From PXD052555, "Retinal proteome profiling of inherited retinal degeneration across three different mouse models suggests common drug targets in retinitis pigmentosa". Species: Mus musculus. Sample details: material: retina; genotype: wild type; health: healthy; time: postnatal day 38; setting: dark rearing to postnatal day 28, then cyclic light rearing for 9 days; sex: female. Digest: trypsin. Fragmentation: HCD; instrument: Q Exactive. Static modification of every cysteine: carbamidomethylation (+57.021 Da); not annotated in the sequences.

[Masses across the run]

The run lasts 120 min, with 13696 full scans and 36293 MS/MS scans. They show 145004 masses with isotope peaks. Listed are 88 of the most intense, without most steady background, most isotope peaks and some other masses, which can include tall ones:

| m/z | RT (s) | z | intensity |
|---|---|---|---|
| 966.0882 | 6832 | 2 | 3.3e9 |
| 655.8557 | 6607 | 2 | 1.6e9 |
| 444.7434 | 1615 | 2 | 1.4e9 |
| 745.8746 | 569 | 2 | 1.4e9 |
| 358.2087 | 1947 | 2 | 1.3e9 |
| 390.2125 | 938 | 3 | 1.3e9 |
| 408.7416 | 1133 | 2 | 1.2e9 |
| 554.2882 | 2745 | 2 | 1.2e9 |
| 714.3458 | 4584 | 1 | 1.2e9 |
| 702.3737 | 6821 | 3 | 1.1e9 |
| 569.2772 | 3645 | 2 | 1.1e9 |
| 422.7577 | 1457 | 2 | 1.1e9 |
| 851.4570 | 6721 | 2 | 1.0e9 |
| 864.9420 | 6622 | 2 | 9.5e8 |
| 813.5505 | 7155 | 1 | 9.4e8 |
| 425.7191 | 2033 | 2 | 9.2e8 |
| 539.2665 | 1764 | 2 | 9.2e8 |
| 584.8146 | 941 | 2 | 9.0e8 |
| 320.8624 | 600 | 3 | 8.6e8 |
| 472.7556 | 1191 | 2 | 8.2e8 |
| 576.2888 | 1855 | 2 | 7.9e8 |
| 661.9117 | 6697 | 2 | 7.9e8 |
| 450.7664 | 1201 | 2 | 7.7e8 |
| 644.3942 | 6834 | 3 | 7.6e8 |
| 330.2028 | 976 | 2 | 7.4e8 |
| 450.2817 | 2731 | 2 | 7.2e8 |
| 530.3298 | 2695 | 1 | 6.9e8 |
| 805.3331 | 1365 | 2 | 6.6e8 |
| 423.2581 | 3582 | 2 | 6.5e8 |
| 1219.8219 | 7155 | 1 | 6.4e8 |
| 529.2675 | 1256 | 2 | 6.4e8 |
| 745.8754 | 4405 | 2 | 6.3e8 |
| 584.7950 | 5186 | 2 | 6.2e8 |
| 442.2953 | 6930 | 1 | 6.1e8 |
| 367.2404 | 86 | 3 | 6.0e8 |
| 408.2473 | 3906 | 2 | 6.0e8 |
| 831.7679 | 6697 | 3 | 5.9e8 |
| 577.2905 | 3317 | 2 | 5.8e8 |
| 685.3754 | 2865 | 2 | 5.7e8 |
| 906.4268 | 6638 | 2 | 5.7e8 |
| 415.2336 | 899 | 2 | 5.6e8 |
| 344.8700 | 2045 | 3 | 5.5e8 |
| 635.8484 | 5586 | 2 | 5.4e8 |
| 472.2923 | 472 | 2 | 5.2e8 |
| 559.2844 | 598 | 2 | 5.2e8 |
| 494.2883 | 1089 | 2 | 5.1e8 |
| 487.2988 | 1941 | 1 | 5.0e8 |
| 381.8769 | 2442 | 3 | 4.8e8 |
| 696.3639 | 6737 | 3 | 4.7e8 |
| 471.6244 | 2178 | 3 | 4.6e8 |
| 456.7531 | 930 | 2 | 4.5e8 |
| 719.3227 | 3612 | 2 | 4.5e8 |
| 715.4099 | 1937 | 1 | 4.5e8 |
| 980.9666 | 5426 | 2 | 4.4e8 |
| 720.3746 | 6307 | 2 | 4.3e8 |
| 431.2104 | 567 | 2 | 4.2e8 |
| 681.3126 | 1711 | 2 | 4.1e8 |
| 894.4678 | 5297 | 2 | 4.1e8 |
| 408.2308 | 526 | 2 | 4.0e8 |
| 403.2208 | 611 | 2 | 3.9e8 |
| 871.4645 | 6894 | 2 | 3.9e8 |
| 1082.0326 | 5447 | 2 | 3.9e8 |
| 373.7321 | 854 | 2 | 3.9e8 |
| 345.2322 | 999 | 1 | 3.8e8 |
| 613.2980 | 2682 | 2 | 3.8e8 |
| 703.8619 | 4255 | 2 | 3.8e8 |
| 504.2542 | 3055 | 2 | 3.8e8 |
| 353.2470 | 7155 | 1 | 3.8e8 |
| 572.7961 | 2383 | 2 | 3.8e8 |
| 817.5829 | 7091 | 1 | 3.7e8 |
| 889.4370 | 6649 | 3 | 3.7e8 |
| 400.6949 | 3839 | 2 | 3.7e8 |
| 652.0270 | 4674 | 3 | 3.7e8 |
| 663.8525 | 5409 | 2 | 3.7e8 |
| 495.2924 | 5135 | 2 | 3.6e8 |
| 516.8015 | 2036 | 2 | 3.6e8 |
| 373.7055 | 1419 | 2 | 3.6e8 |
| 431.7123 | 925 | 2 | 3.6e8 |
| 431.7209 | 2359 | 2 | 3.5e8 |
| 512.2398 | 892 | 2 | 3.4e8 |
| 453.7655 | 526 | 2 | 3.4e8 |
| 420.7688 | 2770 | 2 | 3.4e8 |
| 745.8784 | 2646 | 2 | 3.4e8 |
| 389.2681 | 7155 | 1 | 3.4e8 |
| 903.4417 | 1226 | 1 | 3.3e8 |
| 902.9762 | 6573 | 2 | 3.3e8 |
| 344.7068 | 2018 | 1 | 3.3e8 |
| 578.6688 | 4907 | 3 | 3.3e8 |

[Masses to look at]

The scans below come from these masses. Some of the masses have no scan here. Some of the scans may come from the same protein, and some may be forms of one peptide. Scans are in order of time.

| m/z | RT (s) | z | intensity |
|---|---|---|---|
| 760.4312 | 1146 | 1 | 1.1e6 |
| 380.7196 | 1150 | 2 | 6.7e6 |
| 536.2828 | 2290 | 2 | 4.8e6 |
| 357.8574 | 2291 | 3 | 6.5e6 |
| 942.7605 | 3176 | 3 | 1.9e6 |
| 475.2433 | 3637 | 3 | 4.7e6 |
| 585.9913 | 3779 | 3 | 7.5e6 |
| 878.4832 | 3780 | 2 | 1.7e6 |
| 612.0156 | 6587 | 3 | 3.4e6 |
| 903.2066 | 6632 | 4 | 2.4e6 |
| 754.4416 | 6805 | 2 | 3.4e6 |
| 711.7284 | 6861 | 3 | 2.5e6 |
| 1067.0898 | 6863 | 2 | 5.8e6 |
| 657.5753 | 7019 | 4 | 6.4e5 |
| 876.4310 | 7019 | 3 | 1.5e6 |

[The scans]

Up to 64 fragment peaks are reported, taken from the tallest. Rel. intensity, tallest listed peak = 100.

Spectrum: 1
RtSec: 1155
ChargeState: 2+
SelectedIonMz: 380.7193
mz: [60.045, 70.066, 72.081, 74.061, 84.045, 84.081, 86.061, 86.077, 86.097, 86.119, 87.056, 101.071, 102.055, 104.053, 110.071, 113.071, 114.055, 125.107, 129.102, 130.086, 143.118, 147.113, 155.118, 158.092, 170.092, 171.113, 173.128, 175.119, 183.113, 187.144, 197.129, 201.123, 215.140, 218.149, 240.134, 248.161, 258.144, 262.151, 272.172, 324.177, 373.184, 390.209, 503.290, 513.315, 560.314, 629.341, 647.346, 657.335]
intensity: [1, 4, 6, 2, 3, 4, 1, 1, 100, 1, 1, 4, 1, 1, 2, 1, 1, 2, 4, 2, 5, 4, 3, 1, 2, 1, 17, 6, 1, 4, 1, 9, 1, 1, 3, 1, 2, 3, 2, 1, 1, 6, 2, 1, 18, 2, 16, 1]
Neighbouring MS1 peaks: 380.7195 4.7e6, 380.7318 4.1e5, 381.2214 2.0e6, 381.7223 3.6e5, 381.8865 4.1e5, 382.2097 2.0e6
Fragment matches:
mz,ion
175.119,y1+ +R
262.151,y2+ +S
390.209,y3+ +Q
503.290,y4+ +L
560.314,y5+ +G
647.346,y6+ +S
324.177,y6++
201.123,b2+ +LS
258.144,b3+ +G
158.092,y1-NH3+
373.184,y3-NH3+
629.341,y6-H2O+
183.113,b2-H2O+
240.134,b3-H2O+
173.128,a2+
143.118,int(GL-CO)
171.113,int(GL)
60.045,Imm-S
84.045,Imm-Q-NH3
86.097,Imm-L/I
101.071,Imm-Q
Potential peptides:
* LSGLQSR (prob. 0.99)
From: Retinol-binding protein 3 (Rbp3, P49194)

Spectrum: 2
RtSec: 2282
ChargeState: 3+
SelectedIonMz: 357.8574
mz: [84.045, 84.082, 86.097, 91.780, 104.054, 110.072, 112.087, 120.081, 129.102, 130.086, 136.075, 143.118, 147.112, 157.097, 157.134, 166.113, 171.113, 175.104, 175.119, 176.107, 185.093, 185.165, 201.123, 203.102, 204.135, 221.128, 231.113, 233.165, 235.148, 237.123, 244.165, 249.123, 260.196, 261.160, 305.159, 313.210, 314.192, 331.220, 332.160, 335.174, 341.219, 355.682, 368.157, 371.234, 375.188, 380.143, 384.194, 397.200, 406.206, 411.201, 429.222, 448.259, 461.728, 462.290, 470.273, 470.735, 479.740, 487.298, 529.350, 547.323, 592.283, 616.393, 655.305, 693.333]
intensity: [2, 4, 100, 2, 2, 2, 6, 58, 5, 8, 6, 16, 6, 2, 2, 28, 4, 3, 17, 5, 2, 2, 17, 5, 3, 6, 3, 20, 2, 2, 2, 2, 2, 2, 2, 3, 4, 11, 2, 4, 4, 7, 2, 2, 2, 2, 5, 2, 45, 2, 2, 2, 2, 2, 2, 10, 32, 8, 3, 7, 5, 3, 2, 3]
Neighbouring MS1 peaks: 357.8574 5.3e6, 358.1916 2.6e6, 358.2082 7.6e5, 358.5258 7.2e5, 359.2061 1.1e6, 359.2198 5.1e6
Fragment matches:
mz,ion
175.119,y1+ +R
331.220,y2+ +R
166.113,y2++
305.159,y4++ +YD
355.682,y5++ +T
406.206,y6++ +T
479.740,y7++ +F
261.160,b2+ +LF
313.210,y2-H2O+
314.192,y2-NH3+
429.222,y3-NH3+
592.283,y4-NH3+
693.333,y5-NH3+
397.200,y6-H2O++
470.735,y7-H2O++
233.165,a2+
185.093,int(TT-H2O)
203.102,int(TT)
221.128,int(FT-CO)
231.113,int(FT-H2O)
249.123,int(FT)
380.143,int(TYD)
86.097,Imm-L/I
112.087,Imm-R-NH3
120.081,Imm-F
136.075,Imm-Y
Potential peptides:
* LFTTYDRR (prob. 0.98)
From: Retinol-binding protein 3 (Rbp3, P49194)

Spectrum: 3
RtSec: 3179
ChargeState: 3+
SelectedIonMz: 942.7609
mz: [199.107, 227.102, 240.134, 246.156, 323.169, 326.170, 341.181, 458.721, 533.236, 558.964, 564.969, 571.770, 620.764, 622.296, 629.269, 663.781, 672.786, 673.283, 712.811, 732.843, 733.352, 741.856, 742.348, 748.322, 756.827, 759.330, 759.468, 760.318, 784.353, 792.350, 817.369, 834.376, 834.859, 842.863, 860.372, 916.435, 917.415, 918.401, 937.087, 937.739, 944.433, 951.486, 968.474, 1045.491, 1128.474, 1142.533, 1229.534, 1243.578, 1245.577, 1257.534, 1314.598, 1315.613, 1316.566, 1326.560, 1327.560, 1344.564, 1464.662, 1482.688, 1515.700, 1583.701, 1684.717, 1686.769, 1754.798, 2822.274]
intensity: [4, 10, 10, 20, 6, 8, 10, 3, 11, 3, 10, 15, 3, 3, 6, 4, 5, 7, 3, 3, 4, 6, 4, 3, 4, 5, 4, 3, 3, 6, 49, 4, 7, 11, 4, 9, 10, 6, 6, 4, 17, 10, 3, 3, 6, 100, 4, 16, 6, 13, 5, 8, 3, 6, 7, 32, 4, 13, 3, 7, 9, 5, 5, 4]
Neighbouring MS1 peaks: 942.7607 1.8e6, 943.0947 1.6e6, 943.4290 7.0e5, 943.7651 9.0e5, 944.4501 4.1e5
Fragment matches:
mz,ion
246.156,y2+ +AR
817.369,y7+
916.435,y8+ +V
458.721,y8++
1045.491,y9+ +E
1142.533,y10+ +P
571.770,y10++
1243.578,y11+ +T
622.296,y11++
1482.688,y14+ +PAA
741.856,y14++
533.236,b5+
759.330,b7+ +PE
860.372,b8+ +T
1257.534,b12+
629.269,b12++
1344.564,b13+ +S
672.786,b13++
756.827,b15++ +PA
1583.701,b16+ +A
792.350,b16++
1684.717,b17+ +T
842.863,b17++
732.843,y14-H2O++
733.352,y14-NH3++
620.764,b12-NH3++
663.781,b13-H2O++
748.322,b15-NH3++
1229.534,a12+
1316.566,a13+
937.087,precursor-NH3+++
199.107,int(TP)
227.102,int(PE)
240.134,int(PAA)
326.170,int(PEV)
341.181,int(PAAT)
673.283,b13++ isotope
Potential peptides:
* DSSSRPETGPNESPAATPEVPTEEDAR (prob. 0.99)
From: Retinol-binding protein 3 (Rbp3, P49194)

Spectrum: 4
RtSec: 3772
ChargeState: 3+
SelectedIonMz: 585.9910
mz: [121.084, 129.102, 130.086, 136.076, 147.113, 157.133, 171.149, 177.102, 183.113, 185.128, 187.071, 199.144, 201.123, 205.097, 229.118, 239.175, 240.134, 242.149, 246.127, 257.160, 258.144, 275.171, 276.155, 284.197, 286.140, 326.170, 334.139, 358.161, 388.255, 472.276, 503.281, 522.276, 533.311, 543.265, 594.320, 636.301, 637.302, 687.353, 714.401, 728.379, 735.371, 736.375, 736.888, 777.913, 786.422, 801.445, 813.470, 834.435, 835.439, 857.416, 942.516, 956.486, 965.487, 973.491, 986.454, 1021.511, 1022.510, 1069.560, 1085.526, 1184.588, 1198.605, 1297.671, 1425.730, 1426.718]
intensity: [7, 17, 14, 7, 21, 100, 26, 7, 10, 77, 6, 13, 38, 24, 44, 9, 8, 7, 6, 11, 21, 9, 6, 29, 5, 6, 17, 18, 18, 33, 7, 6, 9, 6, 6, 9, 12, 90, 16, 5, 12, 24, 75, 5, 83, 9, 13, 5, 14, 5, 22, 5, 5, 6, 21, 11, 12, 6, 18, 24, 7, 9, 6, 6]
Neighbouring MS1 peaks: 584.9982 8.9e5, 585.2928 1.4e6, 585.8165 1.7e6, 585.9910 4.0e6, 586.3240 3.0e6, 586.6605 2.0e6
Fragment matches:
mz,ion
147.113,y1+ +K
275.171,y2+ +Q
388.255,y3+ +L
503.281,y4+ +D
801.445,y8+
594.320,y11++ +RTE
687.353,y13++ +GE
736.888,y14++ +V
786.422,y15++ +V
185.128,b2+ +AI
284.197,b3+ +V
1069.560,b11+
129.102,y1-H2O+
130.086,y1-NH3+
257.160,y2-H2O+
258.144,y2-NH3+
728.379,y14-NH3++
777.913,y15-NH3++
157.133,a2+
171.149,int(VV-CO)
187.071,int(GE)
199.144,int(VV)
242.149,int(LQ)
286.140,int(VGE)
Potential peptides:
* AIVVGERTEGGALDLQK (prob. 0.99)
From: Retinol-binding protein 3 (Rbp3, P49194)
Probably mixed in: VEEVELPVEK (2+), giving b2+ 229.118, y2+ 276.155, b3+ 358.161, y4+ 472.276, y6+ 714.401, y7+ 813.470, y8+ 942.516

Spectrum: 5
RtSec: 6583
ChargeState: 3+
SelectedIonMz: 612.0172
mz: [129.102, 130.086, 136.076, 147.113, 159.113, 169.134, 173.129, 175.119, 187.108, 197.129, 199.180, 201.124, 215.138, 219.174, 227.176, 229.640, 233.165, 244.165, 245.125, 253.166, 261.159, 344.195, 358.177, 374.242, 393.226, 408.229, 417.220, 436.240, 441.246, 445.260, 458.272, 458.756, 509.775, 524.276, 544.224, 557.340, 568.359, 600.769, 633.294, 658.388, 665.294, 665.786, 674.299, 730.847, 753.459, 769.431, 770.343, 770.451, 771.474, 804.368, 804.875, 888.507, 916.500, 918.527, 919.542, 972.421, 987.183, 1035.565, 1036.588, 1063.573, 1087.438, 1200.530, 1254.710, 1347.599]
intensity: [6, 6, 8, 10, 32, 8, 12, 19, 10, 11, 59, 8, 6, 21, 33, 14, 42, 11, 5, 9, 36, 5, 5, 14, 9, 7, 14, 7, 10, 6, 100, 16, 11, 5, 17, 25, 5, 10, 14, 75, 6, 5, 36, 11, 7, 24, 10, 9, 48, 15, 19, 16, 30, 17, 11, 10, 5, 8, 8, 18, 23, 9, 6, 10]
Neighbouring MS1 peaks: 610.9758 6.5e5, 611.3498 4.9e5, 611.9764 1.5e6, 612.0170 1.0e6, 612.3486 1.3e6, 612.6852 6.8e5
Fragment matches:
mz,ion
175.119,y1+ +R
458.272,y4+ +PVS
229.640,y4++
557.340,y5+ +V
658.388,y6+ +T
771.474,y7+ +L
568.359,b5+
769.431,b7+ +SN
916.500,b8+ +F
458.756,b8++
1063.573,b9+ +F
245.125,y2-NH3+
344.195,y3-NH3+
441.246,y4-NH3+
753.459,y7-H2O+
253.166,b2-NH3+
888.507,a8+
408.229,int(FFL)
Potential peptides:
* LRIGQSNFFLTVPVSR (prob. 0.99)
From: Retinol-binding protein 3 (Rbp3, P49194)

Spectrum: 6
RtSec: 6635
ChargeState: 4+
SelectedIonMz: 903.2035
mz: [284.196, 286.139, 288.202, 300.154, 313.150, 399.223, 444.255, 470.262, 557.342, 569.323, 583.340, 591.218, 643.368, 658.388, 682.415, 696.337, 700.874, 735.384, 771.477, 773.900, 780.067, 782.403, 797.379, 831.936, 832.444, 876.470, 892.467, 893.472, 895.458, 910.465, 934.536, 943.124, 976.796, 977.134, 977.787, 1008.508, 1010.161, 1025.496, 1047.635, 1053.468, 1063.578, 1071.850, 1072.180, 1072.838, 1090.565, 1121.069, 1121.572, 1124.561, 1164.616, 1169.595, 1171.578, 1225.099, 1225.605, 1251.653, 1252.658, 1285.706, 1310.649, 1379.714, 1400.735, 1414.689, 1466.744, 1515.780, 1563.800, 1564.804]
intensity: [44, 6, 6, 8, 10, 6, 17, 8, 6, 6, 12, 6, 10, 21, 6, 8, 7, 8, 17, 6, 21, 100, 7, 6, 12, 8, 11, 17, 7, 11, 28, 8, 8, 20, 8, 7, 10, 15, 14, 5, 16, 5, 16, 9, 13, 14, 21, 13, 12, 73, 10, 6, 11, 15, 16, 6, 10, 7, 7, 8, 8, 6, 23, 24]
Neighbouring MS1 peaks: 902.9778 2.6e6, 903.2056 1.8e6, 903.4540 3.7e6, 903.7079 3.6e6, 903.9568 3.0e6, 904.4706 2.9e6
Fragment matches:
mz,ion
444.255,y4+
557.342,y5+ +I
658.388,y6+ +T
771.477,y7+ +I
934.536,y8+ +Y
1047.635,y9+ +L
1285.706,y11+ +TH
643.368,y11++
1400.735,y12+ +D
700.874,y12++
1515.780,y13+ +D
876.470,y15++ +HV
1008.508,y17++ +TY
1121.069,y19++ +PQ
1169.595,y20++ +P
780.067,y20+++
943.124,y25+++
976.796,y26+++ +T
1071.850,y29+++ +GEV
284.196,b3+ +ALV
583.340,b6+ +IGE
682.415,b7+ +V
1466.744,b15+
1225.099,y21-NH3++
286.139,int(GEV)
300.154,int(IGE)
399.223,int(VIGE)
977.134,y26+++ isotope
1072.180,y29+++ isotope
1121.572,y19++ isotope
1225.605,y21-NH3++ isotope
Potential peptides:
* ALVIGEVTSGGCQPPQTYHVDDTHLYITIPTAR (prob. 0.99)
From: Retinol-binding protein 3 (Rbp3, P49194)
Probably mixed in: AAVPSGASTGIYEALELR (2+), giving y2+ 288.202, y7+ 893.472, y9+ 1063.578, y11+ 1251.653, y13+ 1379.714, y15+ 1563.800

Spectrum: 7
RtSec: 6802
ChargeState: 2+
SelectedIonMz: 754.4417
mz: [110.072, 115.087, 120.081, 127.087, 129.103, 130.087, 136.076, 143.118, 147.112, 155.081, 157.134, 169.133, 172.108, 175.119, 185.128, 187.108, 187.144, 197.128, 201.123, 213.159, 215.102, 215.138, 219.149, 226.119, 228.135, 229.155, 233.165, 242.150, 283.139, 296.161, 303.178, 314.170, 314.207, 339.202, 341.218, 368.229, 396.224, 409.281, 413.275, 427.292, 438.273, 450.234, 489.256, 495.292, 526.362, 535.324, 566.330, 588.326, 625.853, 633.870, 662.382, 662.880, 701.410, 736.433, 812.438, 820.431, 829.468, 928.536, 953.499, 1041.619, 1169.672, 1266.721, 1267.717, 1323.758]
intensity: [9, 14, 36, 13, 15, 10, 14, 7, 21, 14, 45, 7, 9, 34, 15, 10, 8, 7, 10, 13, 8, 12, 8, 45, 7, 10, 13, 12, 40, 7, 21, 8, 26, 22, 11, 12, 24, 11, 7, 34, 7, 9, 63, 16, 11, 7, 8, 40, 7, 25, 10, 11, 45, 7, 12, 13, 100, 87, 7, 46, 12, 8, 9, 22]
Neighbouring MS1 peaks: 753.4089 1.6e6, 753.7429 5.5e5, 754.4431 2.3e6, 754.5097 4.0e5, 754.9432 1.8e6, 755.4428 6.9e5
Fragment matches:
mz,ion
175.119,y1+ +R
303.178,y2+ +Q
489.256,y3+ +W
588.326,y4+ +V
701.410,y5+ +L
829.468,y6+ +Q
928.536,y7+ +V
1041.619,y8+ +L
1169.672,y9+ +Q
1266.721,y10+ +P
633.870,y10++
1323.758,y11+ +G
662.382,y11++
185.128,b2+ +AI
242.150,b3+ +G
339.202,b4+ +P
812.438,y6-NH3+
450.234,b5-NH3+
157.134,a2+
127.087,int(GP-CO)
155.081,int(GP)
213.159,int(LV)
226.119,int(PQ)
228.135,int(VQ)
283.139,int(GPQ)
341.218,int(QLV)
396.224,int(IGPQ)
438.273,int(PQLV)
566.330,int(PQLVQ)
662.880,y11++ isotope
1267.717,y10+ isotope
Potential peptides:
* AIGPQLVQLVWQR (prob. 0.99)
From: Retinol-binding protein 3 (Rbp3, P49194)

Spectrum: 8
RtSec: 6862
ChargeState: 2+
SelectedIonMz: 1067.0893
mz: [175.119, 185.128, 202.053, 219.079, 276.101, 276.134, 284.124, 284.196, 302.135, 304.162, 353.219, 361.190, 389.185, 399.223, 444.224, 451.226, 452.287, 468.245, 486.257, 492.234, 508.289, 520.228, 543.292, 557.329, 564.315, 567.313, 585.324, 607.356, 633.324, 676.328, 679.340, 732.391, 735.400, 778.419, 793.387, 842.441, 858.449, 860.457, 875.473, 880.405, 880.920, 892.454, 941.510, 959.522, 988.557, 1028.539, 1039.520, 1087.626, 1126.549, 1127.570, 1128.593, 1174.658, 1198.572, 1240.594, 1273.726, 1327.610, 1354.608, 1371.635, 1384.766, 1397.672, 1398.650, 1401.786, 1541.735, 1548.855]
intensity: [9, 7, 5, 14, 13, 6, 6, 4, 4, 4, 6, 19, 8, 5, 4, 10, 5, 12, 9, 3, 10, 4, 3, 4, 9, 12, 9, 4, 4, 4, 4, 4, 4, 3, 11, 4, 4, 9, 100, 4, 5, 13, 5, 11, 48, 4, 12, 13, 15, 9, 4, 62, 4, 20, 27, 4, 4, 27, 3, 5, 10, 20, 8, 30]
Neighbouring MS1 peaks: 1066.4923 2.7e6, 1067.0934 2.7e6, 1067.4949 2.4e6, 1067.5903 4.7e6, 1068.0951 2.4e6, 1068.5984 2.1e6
Fragment matches:
mz,ion
175.119,y1+ +R
508.289,y4+ +GYL
607.356,y5+ +V
778.419,y7+ +GN
875.473,y8+ +P
988.557,y9+ +L
1087.626,y10+ +V
1174.658,y11+ +S
1273.726,y12+ +V
1401.786,y13+ +Q
1548.855,y14+ +F
185.128,b2+ +AL
284.196,b3+ +V
399.223,b4+ +D
486.257,b5+ +S
585.324,b6+ +V
732.391,b7+ +F
860.457,b8+ +Q
959.522,b9+ +V
858.449,y8-NH3+
1384.766,y13-NH3+
468.245,b5-H2O+
567.313,b6-H2O+
842.441,b8-H2O+
941.510,b9-H2O+
1028.539,b10-H2O+
1128.593,b11-NH3+
557.329,a6+
276.134,int(FQ)
284.124,int(VDS-H2O)
302.135,int(VDS)
Potential peptides:
* ALVDSVFQVSVLPGNVGYLR (prob. 0.99)
From: Retinol-binding protein 3 (Rbp3, P49194)

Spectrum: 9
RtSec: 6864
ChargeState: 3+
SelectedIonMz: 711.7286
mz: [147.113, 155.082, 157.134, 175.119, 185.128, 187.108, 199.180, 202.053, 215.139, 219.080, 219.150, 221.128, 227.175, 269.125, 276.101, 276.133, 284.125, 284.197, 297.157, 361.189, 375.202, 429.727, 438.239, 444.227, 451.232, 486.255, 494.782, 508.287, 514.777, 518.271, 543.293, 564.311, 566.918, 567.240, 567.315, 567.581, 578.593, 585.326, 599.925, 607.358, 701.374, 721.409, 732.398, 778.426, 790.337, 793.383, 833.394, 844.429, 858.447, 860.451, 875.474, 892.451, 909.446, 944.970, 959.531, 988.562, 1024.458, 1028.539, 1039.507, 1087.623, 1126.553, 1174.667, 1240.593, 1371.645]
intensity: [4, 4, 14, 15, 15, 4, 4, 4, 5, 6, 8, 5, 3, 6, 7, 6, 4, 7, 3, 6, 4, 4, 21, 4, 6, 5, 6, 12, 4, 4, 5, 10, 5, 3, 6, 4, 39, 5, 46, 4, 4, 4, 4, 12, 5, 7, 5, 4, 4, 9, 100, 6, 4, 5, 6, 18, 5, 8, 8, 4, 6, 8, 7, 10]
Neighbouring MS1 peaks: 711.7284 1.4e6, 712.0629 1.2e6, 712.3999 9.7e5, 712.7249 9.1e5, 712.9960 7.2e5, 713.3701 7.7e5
The same neutral mass as scan 8, at another charge and at about the same time. The peaks in common include that scan's y1+, y4+, y5+, y7+, y8+, y9+, y10+ and y11+.
Fragment matches:
mz,ion
175.119,y1+ +R
508.287,y4+ +GYL
607.358,y5+ +V
721.409,y6+ +N
778.426,y7+ +G
875.474,y8+ +P
438.239,y8++
988.562,y9+ +L
494.782,y9++
1087.623,y10+ +V
1174.667,y11+ +S
185.128,b2+ +AL
284.197,b3+ +V
486.255,b5+ +DS
585.326,b6+ +V
732.398,b7+ +F
860.451,b8+ +Q
959.531,b9+ +V
858.447,y8-NH3+
429.727,y8-NH3++
567.315,b6-H2O+
1028.539,b10-H2O+
157.134,a2+
155.082,int(PG)
187.108,int(SV)
269.125,int(PGN)
276.133,int(FQ)
375.202,int(VFQ)
Potential peptides:
* ALVDSVFQVSVLPGNVGYLR (prob. 0.99)
From: Retinol-binding protein 3 (Rbp3, P49194)

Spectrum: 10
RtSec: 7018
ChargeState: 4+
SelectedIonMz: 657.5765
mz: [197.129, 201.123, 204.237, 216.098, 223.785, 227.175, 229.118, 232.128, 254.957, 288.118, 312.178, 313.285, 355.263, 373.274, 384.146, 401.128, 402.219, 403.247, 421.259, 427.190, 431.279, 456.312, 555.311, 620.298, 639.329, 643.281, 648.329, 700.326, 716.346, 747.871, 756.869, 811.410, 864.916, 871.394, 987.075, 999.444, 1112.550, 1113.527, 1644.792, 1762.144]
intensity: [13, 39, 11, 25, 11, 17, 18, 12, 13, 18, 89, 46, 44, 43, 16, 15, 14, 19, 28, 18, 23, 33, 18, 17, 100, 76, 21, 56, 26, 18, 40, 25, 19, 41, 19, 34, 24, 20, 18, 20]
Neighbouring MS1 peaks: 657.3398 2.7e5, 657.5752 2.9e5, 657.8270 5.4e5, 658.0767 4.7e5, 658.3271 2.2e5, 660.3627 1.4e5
Fragment matches:
mz,ion
312.178,y2+ +HR
643.281,y5+ +SED
871.394,y7+ +EV
999.444,y8+ +Q
700.326,y12++
756.869,y13++ +L
716.346,b7+
427.190,y7-H2O++
288.118,int(TAD)
Potential peptides:
* TAVDLESLASQLTADLQEVSEDHR (prob. 0.90)
From: Retinol-binding protein 3 (Rbp3, P49194)

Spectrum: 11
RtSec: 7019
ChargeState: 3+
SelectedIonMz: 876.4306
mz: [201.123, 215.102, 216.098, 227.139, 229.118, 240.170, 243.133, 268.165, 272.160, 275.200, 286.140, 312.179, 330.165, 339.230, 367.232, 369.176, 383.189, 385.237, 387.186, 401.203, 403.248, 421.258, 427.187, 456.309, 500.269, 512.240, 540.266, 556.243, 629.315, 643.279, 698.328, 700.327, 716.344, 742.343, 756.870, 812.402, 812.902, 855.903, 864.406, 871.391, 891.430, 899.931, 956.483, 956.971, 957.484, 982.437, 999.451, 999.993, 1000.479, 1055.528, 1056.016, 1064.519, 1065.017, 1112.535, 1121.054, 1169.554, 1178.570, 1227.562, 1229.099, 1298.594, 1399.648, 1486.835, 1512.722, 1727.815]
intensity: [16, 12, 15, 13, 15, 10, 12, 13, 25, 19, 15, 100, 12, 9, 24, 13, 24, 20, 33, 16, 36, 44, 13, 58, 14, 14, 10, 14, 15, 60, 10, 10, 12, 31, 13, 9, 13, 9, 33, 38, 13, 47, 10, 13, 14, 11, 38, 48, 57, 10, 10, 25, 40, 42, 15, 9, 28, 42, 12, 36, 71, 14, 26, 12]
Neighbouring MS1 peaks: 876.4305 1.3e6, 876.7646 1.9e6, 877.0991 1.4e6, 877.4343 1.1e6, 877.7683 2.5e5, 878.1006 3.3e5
The same neutral mass as scan 10, in a different charge state and at about the same time. Shared peaks include scan 10's b7+, y2+, y5+, y7+, y8+, y12++ and y13++.
Fragment matches:
mz,ion
312.179,y2+ +HR
556.243,y4+ +ED
643.279,y5+ +S
742.343,y6+ +V
871.391,y7+ +E
999.451,y8+ +Q
1112.535,y9+ +L
1227.562,y10+ +D
1298.594,y11+ +A
1399.648,y12+ +T
700.327,y12++
1512.722,y13+ +L
756.870,y13++
1727.815,y15+ +SQ
864.406,y15++
899.931,y16++ +A
956.483,y17++ +L
999.993,y18++ +S
1064.519,y19++ +E
1121.054,y20++ +L
1178.570,y21++ +D
272.160,b3+ +TAV
387.186,b4+ +D
500.269,b5+ +L
629.315,b6+ +E
716.344,b7+ +S
427.187,y7-H2O++
982.437,y8-NH3+
855.903,y15-NH3++
891.430,y16-NH3++
1056.016,y19-NH3++
1169.554,y21-H2O++
369.176,b4-H2O+
698.328,b7-H2O+
201.123,int(SL)
215.102,int(VD)
216.098,int(SQ)
229.118,int(DL)
243.133,int(LE)
286.140,int(AVD)
330.165,int(LES)
401.203,int(ESLA)
1065.017,y19++ isotope
Potential peptides:
* TAVDLESLASQLTADLQEVSEDHR (prob. 0.99)
From: Retinol-binding protein 3 (Rbp3, P49194)

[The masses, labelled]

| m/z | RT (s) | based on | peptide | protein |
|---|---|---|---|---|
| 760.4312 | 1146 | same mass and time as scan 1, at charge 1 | LSGLQSR | Rbp3 |
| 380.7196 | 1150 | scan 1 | LSGLQSR | Rbp3 |
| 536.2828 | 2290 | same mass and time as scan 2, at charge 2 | LFTTYDRR | Rbp3 |
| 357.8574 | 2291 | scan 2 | LFTTYDRR | Rbp3 |
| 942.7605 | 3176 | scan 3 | DSSSRPETGPNESPAATPEVPTEEDAR | Rbp3 |
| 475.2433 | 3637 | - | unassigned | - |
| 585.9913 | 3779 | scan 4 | AIVVGERTEGGALDLQK | Rbp3 |
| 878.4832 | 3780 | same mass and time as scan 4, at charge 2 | AIVVGERTEGGALDLQK | Rbp3 |
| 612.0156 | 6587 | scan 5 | LRIGQSNFFLTVPVSR | Rbp3 |
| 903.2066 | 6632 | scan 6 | ALVIGEVTSGGCQPPQTYHVDDTHLYITIPTAR | Rbp3 |
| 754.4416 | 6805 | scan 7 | AIGPQLVQLVWQR | Rbp3 |
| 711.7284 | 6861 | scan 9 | ALVDSVFQVSVLPGNVGYLR | Rbp3 |
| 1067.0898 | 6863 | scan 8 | ALVDSVFQVSVLPGNVGYLR | Rbp3 |
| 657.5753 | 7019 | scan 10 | TAVDLESLASQLTADLQEVSEDHR | Rbp3 |
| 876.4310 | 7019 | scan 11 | TAVDLESLASQLTADLQEVSEDHR | Rbp3 |

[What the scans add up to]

- Scans 1, 2, 3, 4, 5, 6, 7, 8, 9, 10 and 11: 9 peptides of Retinol-binding protein 3 (Rbp3, P49194). These scans cover residues 252-284, 394-420, 422-441, 504-511, 673-696, 757-769, 963-969 and 1162-1194 of its 1234 residues.